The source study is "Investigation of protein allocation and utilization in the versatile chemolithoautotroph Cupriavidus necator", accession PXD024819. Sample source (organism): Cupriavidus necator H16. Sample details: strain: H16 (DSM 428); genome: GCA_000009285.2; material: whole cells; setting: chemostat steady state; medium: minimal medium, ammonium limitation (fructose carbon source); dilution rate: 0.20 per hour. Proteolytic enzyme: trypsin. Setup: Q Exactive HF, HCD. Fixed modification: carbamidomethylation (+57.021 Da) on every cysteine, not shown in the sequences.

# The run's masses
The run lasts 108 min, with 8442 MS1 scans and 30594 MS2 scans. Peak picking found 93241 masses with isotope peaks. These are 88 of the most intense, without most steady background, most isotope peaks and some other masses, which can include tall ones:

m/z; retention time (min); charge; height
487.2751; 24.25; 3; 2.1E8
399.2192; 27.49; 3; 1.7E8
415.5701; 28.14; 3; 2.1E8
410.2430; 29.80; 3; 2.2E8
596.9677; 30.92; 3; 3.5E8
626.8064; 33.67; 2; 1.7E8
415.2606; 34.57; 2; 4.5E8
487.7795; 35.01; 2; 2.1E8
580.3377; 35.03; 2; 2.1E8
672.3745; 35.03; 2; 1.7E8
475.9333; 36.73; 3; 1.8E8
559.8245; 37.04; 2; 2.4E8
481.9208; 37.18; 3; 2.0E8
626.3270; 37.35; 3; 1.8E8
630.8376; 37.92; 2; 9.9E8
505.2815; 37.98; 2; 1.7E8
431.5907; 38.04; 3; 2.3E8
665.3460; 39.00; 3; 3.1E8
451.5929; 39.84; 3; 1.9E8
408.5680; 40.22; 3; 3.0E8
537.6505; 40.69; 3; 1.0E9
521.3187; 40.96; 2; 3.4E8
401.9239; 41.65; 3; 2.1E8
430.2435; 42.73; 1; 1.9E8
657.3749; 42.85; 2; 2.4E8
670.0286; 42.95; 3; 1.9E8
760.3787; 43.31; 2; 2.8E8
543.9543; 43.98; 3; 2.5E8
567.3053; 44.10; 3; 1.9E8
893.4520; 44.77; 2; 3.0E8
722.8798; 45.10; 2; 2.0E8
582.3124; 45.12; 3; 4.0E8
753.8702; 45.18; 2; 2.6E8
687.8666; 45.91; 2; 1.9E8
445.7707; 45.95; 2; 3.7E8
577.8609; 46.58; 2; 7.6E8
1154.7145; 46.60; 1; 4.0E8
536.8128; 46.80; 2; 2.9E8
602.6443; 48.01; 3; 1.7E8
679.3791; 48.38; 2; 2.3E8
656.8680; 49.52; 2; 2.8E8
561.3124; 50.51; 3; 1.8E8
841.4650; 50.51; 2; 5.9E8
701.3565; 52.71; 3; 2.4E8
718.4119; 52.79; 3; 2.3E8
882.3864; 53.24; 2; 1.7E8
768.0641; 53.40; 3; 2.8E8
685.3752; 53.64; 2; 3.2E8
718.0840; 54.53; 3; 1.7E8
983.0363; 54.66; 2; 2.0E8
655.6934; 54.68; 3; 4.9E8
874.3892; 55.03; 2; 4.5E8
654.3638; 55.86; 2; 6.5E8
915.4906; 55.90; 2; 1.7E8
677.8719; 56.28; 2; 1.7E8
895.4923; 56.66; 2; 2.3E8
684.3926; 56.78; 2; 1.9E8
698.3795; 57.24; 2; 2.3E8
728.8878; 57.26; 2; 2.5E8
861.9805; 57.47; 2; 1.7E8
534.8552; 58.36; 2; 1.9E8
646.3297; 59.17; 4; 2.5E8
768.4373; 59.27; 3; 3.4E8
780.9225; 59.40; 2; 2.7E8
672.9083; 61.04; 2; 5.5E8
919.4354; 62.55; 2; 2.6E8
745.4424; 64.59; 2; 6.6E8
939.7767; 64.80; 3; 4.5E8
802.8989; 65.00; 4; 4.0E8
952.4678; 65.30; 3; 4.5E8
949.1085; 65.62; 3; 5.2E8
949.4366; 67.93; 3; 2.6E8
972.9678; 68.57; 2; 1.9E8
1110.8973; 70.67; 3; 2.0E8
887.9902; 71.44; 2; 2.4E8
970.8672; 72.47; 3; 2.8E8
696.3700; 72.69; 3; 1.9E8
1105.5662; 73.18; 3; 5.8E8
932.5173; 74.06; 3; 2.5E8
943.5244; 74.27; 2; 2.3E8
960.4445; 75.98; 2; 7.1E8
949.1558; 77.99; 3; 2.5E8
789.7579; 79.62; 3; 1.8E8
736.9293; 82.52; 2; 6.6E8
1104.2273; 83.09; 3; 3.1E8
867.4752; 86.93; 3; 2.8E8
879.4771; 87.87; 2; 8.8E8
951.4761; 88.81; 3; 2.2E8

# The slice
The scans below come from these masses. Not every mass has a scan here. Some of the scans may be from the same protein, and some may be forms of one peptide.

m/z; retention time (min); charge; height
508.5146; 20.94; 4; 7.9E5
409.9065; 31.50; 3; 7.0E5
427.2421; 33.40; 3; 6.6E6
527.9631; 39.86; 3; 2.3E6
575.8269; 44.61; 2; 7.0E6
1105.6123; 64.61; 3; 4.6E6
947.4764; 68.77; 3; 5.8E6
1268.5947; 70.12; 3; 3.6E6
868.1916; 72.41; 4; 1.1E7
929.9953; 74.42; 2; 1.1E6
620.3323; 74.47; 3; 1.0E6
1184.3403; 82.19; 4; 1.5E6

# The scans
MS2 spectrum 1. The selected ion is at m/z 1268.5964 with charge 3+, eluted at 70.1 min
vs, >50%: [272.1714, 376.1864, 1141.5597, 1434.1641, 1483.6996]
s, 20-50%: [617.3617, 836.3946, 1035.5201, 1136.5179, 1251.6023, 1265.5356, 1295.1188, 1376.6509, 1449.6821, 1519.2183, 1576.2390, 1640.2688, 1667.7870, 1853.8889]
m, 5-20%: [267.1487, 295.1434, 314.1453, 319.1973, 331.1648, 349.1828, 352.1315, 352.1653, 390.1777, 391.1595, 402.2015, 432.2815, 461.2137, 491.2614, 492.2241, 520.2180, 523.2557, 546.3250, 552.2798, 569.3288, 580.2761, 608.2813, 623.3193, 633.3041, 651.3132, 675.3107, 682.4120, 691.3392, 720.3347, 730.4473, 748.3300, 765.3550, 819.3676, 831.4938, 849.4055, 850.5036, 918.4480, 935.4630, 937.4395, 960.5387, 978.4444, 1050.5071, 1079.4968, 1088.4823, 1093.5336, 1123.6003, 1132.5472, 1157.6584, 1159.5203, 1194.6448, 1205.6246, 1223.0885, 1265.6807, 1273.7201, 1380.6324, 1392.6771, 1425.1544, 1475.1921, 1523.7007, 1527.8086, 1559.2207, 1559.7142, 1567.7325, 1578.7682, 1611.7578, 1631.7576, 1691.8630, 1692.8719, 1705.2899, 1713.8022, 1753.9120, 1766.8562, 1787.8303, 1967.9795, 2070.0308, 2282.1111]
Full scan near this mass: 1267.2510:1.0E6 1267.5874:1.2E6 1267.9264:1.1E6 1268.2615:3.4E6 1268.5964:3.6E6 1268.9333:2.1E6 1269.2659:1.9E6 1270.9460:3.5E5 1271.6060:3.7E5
Assignment: DLFFGANAVDYSGYPDCRPEYVAAYETLANLATK selected as M+2
Match confidence: high, 99%
Protein: 7-cyano-7-deazaguanine synthase (queC, Q0K7W8)
Peaks accounted for: 319.1973 y3, 432.2815 y4, 546.3250 y5, 617.3617 y6, 730.4473 y7, 831.4938 y8, 960.5387 y9, 1123.6003 y10, 1194.6448 y11, 1265.6807 y12, 1527.8086 y14, 1753.9120 y16, 2070.0308 y18, 1035.5201 y18^2, 2282.1111 y20, 1141.5597 y20^2, 1223.0885 y21^2, 1251.6023 y22^2, 1295.1188 y23^2, 1376.6509 y24^2, 1434.1641 y25^2, 1483.6996 y26^2, 1519.2183 y27^2, 1576.2390 y28^2, 1611.7578 y29^2, 1640.2688 y30^2, 1713.8022 y31^2, 376.1864 b3, 523.2557 b4, 580.2761 b5, 651.3132 b6, 765.3550 b7, 836.3946 b8, 935.4630 b9, 1132.5472 y20-H2O^2, 1425.1544 y25-H2O^2, 1475.1921 y26-NH3^2, 1567.7325 y28-NH3^2, 1631.7576 y30-NH3^2, 1705.2899 y31-NH3^2, 633.3041 b6-H2O, 748.3300 b7-NH3, 819.3676 b8-NH3, 552.2798 a5, 623.3193 a6, 267.1487 internal FF-CO, 295.1434 internal FF, 314.1453 internal GANA, 352.1653 internal FFG, 390.1777 internal FGAN

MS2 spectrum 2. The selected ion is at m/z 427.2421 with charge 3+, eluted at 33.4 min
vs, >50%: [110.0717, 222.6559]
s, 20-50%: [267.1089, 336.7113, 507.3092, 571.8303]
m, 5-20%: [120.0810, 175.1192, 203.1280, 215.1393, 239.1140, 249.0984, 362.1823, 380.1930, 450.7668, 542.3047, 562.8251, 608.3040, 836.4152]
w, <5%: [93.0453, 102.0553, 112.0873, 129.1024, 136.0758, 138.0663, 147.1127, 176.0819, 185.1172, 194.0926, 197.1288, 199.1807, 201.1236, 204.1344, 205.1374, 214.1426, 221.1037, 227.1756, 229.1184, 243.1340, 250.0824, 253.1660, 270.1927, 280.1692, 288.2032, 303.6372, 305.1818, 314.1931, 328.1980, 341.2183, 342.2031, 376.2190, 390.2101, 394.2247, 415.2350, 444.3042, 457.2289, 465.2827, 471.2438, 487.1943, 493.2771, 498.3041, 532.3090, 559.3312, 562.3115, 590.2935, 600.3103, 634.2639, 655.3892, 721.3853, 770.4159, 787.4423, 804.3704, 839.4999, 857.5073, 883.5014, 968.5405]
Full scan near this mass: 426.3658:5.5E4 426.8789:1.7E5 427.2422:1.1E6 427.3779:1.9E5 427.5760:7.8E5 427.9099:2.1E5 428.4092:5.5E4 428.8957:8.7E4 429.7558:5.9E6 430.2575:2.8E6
Assignment: HEIIDLDLRR
Match confidence: high, 99%
Protein: 7-cyano-7-deazaguanine synthase (queC, Q0K7W8)
Peaks accounted for: 175.1192 y1, 444.3042 y3, 222.6559 y3^2, 559.3312 y4, 280.1692 y4^2, 336.7113 y5^2, 787.4423 y6, 394.2247 y6^2, 450.7668 y7^2, 507.3092 y8^2, 571.8303 y9^2, 267.1089 b2, 380.1930 b3, 493.2771 b4, 608.3040 b5, 721.3853 b6, 836.4152 b7, 314.1931 y2-NH3, 214.1426 y3-NH3^2, 542.3047 y4-NH3, 655.3892 y5-NH3, 328.1980 y5-NH3^2, 770.4159 y6-NH3, 883.5014 y7-NH3, 498.3041 y8-H2O^2, 562.8251 y9-H2O^2, 249.0984 b2-H2O, 362.1823 b3-H2O, 590.2935 b5-H2O, 239.1140 a2, 465.2827 a4, 199.1807 internal II-CO, 201.1236 internal ID-CO, 215.1393 internal EI-CO, 227.1756 internal II, 229.1184 internal ID, 243.1340 internal EI, 270.1927 internal LR, 342.2031 internal IID, 457.2289 internal IDLD, 471.2438 internal EIID, 102.0553 imm(E), 110.0717 imm(H), 112.0873 imm(R-NH3)

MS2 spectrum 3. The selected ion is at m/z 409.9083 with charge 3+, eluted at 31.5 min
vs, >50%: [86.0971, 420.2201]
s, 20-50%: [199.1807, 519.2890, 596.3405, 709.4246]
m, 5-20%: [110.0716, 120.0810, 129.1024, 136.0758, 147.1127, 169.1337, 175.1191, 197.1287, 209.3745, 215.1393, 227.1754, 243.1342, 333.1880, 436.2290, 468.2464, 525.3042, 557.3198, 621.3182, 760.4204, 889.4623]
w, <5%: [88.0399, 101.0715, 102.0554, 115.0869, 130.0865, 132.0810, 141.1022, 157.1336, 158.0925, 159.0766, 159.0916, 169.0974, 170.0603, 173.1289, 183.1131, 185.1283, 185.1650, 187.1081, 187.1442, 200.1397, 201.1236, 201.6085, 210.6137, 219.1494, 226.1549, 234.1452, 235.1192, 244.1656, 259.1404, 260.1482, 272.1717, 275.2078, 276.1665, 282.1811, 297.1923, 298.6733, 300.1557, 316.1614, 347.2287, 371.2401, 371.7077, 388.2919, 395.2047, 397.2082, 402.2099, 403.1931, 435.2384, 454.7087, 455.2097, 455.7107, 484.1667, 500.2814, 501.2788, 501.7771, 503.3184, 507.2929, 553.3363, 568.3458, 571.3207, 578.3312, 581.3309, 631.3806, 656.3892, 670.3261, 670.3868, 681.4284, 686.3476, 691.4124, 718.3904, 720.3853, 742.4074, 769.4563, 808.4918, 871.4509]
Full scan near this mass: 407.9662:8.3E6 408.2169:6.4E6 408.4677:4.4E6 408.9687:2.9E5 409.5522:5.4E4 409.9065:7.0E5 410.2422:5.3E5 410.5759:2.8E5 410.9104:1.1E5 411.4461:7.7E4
Assignment: KPALDALVSGTR
Match confidence: high, 99%
Protein: Dipeptidase (E6A55_24745, A0AAE5ZIC0)
Peaks accounted for: 175.1191 y1, 276.1665 y2, 333.1880 y3, 420.2201 y4, 210.6137 y4^2, 519.2890 y5, 260.1482 y5^2, 501.7771 y10^2, 226.1549 b2, 297.1923 b3, 525.3042 b5, 596.3405 b6, 298.6733 b6^2, 709.4246 b7, 808.4918 b8, 158.0925 y1-NH3, 259.1404 y2-NH3, 316.1614 y3-NH3, 402.2099 y4-H2O, 403.1931 y4-NH3, 201.6085 y4-H2O^2, 501.2788 y5-H2O, 197.1287 b4-NH3^2, 507.2929 b5-H2O, 578.3312 b6-H2O, 691.4124 b7-H2O, 568.3458 a6, 681.4284 a7, 141.1022 internal PA-CO, 157.1336 internal AL-CO, 159.0766 internal GT, 169.0974 internal PA, 185.1283 internal AL, 187.1081 internal VS, 282.1811 internal PAL, 300.1557 internal ALD, 397.2082 internal PALD, 468.2464 internal PALDA, 581.3309 internal PALDAL, 86.0971 imm(L/I), 88.0399 imm(D)
Probably mixed in: LLIEEGADIKK (3+), giving 147.1127 y1, 227.1754 b2, 275.2078 y2, 388.2919 y3, 503.3184 y4, 631.3806 y6, 760.4204 y7, 889.4623 y8

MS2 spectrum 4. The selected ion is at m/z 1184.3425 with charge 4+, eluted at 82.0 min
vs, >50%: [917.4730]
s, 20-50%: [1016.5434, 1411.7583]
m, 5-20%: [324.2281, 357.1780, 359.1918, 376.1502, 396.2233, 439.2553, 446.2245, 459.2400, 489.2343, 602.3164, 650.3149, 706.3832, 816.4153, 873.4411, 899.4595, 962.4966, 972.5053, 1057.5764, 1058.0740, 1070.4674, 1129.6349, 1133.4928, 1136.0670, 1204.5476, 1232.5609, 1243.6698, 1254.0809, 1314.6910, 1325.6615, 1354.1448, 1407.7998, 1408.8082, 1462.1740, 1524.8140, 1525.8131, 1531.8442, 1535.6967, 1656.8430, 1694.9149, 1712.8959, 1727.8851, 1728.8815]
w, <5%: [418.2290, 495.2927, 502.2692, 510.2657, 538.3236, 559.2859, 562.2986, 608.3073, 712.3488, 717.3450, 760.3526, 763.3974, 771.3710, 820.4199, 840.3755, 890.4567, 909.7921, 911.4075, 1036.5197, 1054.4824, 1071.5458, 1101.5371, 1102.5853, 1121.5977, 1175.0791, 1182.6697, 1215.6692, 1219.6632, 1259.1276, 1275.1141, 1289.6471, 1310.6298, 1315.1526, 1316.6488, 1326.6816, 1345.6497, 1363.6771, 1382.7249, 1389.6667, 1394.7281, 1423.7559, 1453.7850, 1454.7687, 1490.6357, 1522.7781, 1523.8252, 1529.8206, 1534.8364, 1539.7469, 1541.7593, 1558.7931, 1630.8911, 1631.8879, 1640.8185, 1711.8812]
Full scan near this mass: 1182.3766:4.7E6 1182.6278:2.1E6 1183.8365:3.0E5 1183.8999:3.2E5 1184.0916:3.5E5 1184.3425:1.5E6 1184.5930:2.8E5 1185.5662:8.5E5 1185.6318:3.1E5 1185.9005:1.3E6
Assignment: unknown

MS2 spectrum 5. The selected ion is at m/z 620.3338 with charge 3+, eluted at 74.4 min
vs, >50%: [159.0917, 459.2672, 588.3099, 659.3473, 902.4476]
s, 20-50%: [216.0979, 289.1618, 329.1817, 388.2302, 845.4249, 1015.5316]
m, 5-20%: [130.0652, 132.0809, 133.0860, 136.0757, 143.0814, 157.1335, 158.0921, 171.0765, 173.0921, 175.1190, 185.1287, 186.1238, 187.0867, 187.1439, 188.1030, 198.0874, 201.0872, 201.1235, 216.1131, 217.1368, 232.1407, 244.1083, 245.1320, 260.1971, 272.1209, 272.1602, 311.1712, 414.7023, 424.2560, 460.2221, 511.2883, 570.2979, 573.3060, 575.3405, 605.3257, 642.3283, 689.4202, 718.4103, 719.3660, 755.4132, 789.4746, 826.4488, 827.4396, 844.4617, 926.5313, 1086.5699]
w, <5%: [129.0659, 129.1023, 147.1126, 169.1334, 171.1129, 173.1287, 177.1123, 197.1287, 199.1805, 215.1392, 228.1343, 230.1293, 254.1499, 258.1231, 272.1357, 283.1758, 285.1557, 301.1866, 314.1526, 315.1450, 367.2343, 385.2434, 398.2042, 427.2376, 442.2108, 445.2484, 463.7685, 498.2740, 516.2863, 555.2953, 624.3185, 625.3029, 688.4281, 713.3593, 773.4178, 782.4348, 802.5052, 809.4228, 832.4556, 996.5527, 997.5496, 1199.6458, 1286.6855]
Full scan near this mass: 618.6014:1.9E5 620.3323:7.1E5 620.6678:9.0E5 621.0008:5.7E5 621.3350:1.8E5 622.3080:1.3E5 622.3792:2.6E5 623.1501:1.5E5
Assignment: NTIMLSLALGWAEAVGGR
Match confidence: high, 99%
Protein: 7-cyano-7-deazaguanine synthase (queC, Q0K7W8)
Peaks accounted for: 175.1190 y1, 232.1407 y2, 289.1618 y3, 388.2302 y4, 459.2672 y5, 588.3099 y6, 659.3473 y7, 845.4249 y8, 902.4476 y9, 1015.5316 y10, 1086.5699 y11, 1199.6458 y12, 1286.6855 y13, 216.0979 b2, 329.1817 b3, 460.2221 b4, 573.3060 b5, 773.4178 b7, 844.4617 b8, 158.0921 y1-NH3, 272.1357 y3-NH3, 570.2979 y6-H2O, 414.7023 y8-NH3^2, 198.0874 b2-H2O, 311.1712 b3-H2O, 442.2108 b4-H2O, 555.2953 b5-H2O, 642.3283 b6-H2O, 755.4132 b7-H2O, 826.4488 b8-H2O, 827.4396 b8-NH3, 996.5527 b10-H2O, 188.1030 a2, 301.1866 a3, 157.1335 internal LA-CO, 171.1129 internal LG, 173.0921 internal AE-CO, 173.1287 internal LS-CO, 185.1287 internal LA, 187.1439 internal TI-CO, 197.1287 internal TI-H2O, 201.0872 internal AE, 201.1235 internal LS, 215.1392 internal TI, 216.1131 internal GW-CO, 217.1368 internal IM-CO, 228.1343 internal AVG, 230.1293 internal WA-CO, 244.1083 internal GW, 245.1320 internal IM, 254.1499 internal SLA-H2O, 258.1231 internal WA, 272.1602 internal SLA, 285.1557 internal AVGG, 315.1450 internal GWA, 385.2434 internal LSLA, 445.2484 internal IMLS, 159.0917 imm(W)

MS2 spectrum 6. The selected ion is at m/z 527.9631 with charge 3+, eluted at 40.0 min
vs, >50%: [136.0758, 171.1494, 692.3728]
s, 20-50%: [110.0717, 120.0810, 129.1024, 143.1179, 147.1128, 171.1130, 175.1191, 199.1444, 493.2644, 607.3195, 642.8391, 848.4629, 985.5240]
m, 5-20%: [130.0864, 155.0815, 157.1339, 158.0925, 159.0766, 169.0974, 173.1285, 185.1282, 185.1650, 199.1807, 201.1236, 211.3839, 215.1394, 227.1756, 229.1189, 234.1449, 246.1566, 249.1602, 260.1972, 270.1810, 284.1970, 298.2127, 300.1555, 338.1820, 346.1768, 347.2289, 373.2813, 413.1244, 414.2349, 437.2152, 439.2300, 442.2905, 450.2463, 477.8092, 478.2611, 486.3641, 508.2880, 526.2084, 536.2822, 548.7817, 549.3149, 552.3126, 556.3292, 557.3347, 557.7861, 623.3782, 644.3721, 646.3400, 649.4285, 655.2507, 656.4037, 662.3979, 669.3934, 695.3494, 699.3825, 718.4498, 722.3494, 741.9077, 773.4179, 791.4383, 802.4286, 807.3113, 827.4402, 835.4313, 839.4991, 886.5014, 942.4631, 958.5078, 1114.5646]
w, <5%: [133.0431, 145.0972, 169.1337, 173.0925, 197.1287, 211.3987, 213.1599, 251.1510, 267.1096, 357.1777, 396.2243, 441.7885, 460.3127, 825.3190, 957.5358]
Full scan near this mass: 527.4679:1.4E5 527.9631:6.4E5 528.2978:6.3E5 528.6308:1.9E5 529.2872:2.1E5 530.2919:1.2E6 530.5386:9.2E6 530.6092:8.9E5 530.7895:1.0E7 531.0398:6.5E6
Assignment: VVVAVEHGEIVGFAR
Match confidence: high, 99%
Protein: Acetyltransferase (H16_B0069, Q0K549)
Peaks accounted for: 175.1191 y1, 246.1566 y2, 450.2463 y4, 549.3149 y5, 662.3979 y6, 848.4629 y8, 985.5240 y9, 493.2644 y9^2, 1114.5646 y10, 557.7861 y10^2, 607.3195 y11^2, 642.8391 y12^2, 692.3728 y13^2, 741.9077 y14^2, 199.1444 b2, 298.2127 b3, 791.4383 b8, 396.2243 b8^2, 158.0925 y1-NH3, 548.7817 y10-H2O^2, 508.2880 b10-H2O^2, 171.1494 a2, 143.1179 internal VA-CO, 171.1130 internal VA, 185.1650 internal IV-CO, 201.1236 internal VE-CO, 213.1599 internal IV, 229.1189 internal VE, 267.1096 internal EH, 270.1810 internal VVA, 300.1555 internal AVE, 437.2152 internal AVEH, 110.0717 imm(H), 120.0810 imm(F)

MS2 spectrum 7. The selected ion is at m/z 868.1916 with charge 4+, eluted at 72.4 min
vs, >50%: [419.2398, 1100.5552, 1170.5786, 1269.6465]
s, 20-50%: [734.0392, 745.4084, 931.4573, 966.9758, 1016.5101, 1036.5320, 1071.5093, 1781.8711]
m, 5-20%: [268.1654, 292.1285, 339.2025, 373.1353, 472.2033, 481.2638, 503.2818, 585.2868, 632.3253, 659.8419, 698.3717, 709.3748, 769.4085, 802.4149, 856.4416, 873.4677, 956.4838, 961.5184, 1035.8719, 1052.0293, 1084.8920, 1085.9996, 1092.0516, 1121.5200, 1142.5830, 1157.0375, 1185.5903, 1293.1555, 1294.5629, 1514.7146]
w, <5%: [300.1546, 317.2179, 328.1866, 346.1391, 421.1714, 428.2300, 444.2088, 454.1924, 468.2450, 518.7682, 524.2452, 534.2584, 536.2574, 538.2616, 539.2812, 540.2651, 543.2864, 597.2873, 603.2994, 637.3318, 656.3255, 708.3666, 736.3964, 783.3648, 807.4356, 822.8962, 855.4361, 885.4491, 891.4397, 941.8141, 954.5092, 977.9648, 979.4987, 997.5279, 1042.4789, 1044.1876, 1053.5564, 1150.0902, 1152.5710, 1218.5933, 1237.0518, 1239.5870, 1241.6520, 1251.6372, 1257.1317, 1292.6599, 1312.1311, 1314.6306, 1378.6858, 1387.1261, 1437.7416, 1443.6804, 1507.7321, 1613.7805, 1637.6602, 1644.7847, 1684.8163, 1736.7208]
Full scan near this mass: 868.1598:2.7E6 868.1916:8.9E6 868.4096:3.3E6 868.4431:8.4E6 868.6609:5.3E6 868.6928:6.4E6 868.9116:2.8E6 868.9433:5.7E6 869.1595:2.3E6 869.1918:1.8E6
Assignment: DTFGILTHADVVPAVAEEWVLEDGTRLDPFR selected as M+1
Match confidence: high, 99%
Protein: Dipeptidase (E6A55_24745, A0AAE5ZIC0)
Peaks accounted for: 419.2398 y3, 961.5184 y8, 481.2638 y8^2, 603.2994 y10^2, 659.8419 y11^2, 709.3748 y12^2, 802.4149 y13^2, 931.4573 y15^2, 966.9758 y16^2, 1016.5101 y17^2, 1052.0293 y18^2, 1100.5552 y19^2, 734.0392 y19^3, 1150.0902 y20^2, 1257.1317 y22^2, 1292.6599 y23^2, 1035.8719 y28^3, 1084.8920 y29^3, 421.1714 b4, 534.2584 b5, 885.4491 b8, 956.4838 b9, 1071.5093 b10, 536.2574 b10^2, 1170.5786 b11, 1269.6465 b12, 1437.7416 b14, 1092.0516 y19-NH3^2, 346.1391 b3-H2O, 1152.5710 b11-H2O, 1251.6372 b12-H2O, 1142.5830 a11, 1241.6520 a12, 268.1654 internal VPA, 300.1546 internal VAE, 339.2025 internal PAVA, 468.2450 internal PAVAE, 597.2873 internal PAVAEE, 1293.1555 y23^2 13C

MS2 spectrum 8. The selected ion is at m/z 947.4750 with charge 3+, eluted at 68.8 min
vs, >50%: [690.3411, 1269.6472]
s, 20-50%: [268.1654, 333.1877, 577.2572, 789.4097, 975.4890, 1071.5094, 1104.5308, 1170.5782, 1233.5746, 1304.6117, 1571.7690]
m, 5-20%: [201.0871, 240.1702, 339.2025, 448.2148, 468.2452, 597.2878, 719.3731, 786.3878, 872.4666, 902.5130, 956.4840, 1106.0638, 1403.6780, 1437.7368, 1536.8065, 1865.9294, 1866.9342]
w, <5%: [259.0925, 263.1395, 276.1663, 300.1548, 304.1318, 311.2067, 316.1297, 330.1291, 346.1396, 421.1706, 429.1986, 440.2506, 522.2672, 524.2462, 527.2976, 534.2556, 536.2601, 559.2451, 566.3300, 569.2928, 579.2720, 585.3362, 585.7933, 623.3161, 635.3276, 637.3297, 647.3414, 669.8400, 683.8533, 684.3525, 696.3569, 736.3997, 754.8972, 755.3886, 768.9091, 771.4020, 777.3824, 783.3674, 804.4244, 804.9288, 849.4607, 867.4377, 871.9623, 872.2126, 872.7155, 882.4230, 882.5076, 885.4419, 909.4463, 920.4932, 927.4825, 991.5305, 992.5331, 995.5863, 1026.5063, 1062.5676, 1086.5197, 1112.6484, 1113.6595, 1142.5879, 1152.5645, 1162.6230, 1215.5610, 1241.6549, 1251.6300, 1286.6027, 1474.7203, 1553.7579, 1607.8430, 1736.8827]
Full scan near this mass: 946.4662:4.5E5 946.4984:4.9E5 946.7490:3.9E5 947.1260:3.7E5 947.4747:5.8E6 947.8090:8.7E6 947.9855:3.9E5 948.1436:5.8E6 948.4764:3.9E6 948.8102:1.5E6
Assignment: DTFGILTHADVVPAVAEEWVLEDGTR
Match confidence: high, 99%
Protein: Dipeptidase (E6A55_24745, A0AAE5ZIC0)
Peaks accounted for: 276.1663 y2, 333.1877 y3, 448.2148 y4, 577.2572 y5, 690.3411 y6, 789.4097 y7, 975.4890 y8, 1104.5308 y9, 1233.5746 y10, 1304.6117 y11, 1403.6780 y12, 1474.7203 y13, 1571.7690 y14, 786.3878 y14^2, 421.1706 b4, 534.2556 b5, 647.3414 b6, 885.4419 b8, 956.4840 b9, 1071.5094 b10, 536.2601 b10^2, 1170.5782 b11, 585.7933 b11^2, 1269.6472 b12, 635.3276 b12^2, 683.8533 b13^2, 1437.7368 b14, 719.3731 b14^2, 1536.8065 b15, 768.9091 b15^2, 1607.8430 b16, 804.4244 b16^2, 1736.8827 b17, 1865.9294 b18, 1026.5063 b19^2, 559.2451 y5-H2O, 771.4020 y7-H2O, 1086.5197 y9-H2O, 1215.5610 y10-H2O, 1286.6027 y11-H2O, 1553.7579 y14-H2O, 777.3824 y14-H2O^2, 1866.9342 y17-H2O, 346.1396 b3-H2O, 867.4377 b8-H2O, 1152.5645 b11-H2O, 1251.6300 b12-H2O, 1142.5879 a11, 1241.6549 a12, 201.0871 internal AE, 259.0925 internal EE, 268.1654 internal VPA, 300.1548 internal VAE, 316.1297 internal EW, 330.1291 internal AEE, 339.2025 internal PAVA, 429.1986 internal VAEE, 468.2452 internal PAVAE, 597.2878 internal PAVAEE, 684.3525 b13^2 13C, 804.9288 b16^2 13C

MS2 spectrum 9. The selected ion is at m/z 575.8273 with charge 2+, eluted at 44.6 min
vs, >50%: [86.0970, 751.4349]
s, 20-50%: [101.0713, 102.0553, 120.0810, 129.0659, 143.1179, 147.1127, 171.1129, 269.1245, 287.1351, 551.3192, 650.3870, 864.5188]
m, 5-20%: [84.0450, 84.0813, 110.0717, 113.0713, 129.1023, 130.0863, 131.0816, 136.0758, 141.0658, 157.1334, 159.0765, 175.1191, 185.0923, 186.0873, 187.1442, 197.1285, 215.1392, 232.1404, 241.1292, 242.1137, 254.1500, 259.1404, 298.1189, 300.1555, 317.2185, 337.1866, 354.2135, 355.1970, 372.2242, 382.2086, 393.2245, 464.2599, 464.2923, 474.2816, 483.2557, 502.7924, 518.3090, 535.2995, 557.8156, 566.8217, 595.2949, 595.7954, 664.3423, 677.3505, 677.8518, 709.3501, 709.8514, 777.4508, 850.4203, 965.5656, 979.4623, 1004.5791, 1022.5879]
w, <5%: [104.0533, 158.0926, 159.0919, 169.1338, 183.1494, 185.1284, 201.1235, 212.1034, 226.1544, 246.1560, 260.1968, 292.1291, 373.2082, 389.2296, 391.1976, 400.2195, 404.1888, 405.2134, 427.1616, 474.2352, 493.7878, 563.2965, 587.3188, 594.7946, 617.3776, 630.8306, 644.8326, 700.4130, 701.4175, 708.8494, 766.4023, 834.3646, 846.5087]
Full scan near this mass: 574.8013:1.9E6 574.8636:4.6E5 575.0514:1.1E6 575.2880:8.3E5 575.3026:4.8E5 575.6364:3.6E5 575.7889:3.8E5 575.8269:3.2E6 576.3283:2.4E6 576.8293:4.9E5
Assignment: GAGTLTVSFGIK
Match confidence: high, 99%
Protein: Dipeptidase (E6A55_24745, A0AAE5ZIC0)
Peaks accounted for: 147.1127 y1, 260.1968 y2, 317.2185 y3, 551.3192 y5, 650.3870 y6, 751.4349 y7, 864.5188 y8, 965.5656 y9, 1022.5879 y10, 129.0659 b2, 186.0873 b3, 287.1351 b4, 400.2195 b5, 129.1023 y1-H2O, 130.0863 y1-NH3, 846.5087 y8-H2O, 474.2816 y9-H2O^2, 1004.5791 y10-H2O, 502.7924 y10-H2O^2, 269.1245 b4-H2O, 382.2086 b5-H2O, 483.2557 b6-H2O, 101.0713 a2, 158.0926 a3, 259.1404 a4, 372.2242 a5, 566.8217 p-H2O^2, 131.0816 internal GT-CO, 141.0658 internal GT-H2O, 143.1179 internal GI-CO, 159.0765 internal GT, 171.1129 internal GI, 187.1442 internal TL-CO, 197.1285 internal TL-H2O, 201.1235 internal TV, 215.1392 internal TL, 292.1291 internal SFG, 373.2082 internal GTLT, 391.1976 internal VSFG, 405.2134 internal SFGI, 84.0813 imm(K-NH3), 86.0970 imm(L/I), 120.0810 imm(F)

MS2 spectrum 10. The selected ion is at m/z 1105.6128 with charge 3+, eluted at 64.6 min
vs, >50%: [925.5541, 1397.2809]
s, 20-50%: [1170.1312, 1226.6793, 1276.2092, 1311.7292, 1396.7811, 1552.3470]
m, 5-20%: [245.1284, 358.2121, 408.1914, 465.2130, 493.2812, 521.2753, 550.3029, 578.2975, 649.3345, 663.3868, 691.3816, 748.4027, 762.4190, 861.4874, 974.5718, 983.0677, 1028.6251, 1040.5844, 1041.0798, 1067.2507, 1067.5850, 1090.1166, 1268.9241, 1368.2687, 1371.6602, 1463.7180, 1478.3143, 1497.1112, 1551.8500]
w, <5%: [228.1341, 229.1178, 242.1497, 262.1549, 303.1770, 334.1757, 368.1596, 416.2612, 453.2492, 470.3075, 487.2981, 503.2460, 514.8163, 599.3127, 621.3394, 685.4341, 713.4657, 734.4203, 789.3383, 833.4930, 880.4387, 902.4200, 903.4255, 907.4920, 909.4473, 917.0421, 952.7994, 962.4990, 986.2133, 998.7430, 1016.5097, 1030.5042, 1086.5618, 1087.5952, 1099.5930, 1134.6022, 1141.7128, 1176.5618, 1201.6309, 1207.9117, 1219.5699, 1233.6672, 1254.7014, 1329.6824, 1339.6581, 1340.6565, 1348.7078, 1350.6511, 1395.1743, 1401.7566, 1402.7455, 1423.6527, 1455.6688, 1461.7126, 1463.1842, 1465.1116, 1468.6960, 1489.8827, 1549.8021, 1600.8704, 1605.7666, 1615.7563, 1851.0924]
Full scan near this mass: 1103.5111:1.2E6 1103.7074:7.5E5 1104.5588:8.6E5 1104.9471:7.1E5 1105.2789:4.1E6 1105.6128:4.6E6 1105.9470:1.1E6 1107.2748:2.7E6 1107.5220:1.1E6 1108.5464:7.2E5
Assignment: unassigned

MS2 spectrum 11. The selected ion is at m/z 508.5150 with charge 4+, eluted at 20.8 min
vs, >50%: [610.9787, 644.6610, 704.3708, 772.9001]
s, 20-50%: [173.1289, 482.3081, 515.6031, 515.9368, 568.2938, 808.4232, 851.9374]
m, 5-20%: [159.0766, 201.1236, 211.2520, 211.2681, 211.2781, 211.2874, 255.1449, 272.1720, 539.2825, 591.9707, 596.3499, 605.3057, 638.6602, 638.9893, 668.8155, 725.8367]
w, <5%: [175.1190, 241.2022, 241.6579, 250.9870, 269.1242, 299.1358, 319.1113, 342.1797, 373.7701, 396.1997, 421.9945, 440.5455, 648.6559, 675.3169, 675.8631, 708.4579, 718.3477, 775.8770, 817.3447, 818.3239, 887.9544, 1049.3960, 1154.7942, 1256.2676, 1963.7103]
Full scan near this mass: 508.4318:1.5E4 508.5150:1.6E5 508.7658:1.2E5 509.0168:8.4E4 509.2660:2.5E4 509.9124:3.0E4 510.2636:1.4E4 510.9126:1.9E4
Assignment: VTGASAHGSRPEEGVNPLPR
Match confidence: high, 99%
Protein: Dipeptidase (E6A55_24745, A0AAE5ZIC0)
Peaks accounted for: 175.1190 y1, 272.1720 y2, 482.3081 y4, 241.6579 y4^2, 596.3499 y5, 675.8631 y12^2, 704.3708 y13^2, 772.9001 y14^2, 515.6031 y14^3, 808.4232 y15^2, 539.2825 y15^3, 851.9374 y16^2, 568.2938 y16^3, 591.9707 y17^3, 610.9787 y18^3, 644.6610 y19^3, 201.1236 b2, 668.8155 b14^2, 718.3477 b15^2, 255.1449 y2-NH3, 173.1289 a2, 159.0766 internal TG, 515.9368 y14^3 13C

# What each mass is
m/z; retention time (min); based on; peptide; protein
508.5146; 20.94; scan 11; VTGASAHGSRPEEGVNPLPR; Dipeptidase (A0AAE5ZIC0)
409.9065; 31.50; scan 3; KPALDALVSGTR; Dipeptidase (A0AAE5ZIC0)
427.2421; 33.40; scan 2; HEIIDLDLRR; queC
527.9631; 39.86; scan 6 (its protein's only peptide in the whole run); VVVAVEHGEIVGFAR; Acetyltransferase (Q0K549) (rests on one peptide)
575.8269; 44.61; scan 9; GAGTLTVSFGIK; Dipeptidase (A0AAE5ZIC0)
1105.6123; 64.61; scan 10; unknown; -
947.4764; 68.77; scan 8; DTFGILTHADVVPAVAEEWVLEDGTR; Dipeptidase (A0AAE5ZIC0)
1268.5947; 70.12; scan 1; DLFFGANAVDYSGYPDCRPEYVAAYETLANLATK selected as M+2; queC
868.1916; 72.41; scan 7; DTFGILTHADVVPAVAEEWVLEDGTRLDPFR selected as M+1; Dipeptidase (A0AAE5ZIC0)
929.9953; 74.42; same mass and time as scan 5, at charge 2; NTIMLSLALGWAEAVGGR; queC
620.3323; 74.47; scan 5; NTIMLSLALGWAEAVGGR; queC
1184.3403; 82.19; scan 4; unknown; -

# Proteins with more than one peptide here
- Scans 1, 2 and 5: 3 peptides of 7-cyano-7-deazaguanine synthase (queC, Q0K7W8). These scans cover residues 59-68 and 99-150 of its 227 residues.
- Scans 3, 7, 8, 9 and 11: 5 peptides of Dipeptidase (E6A55_24745, A0AAE5ZIC0). These scans cover residues 34-45, 165-195, 279-290 and 372-391 of its 587 residues.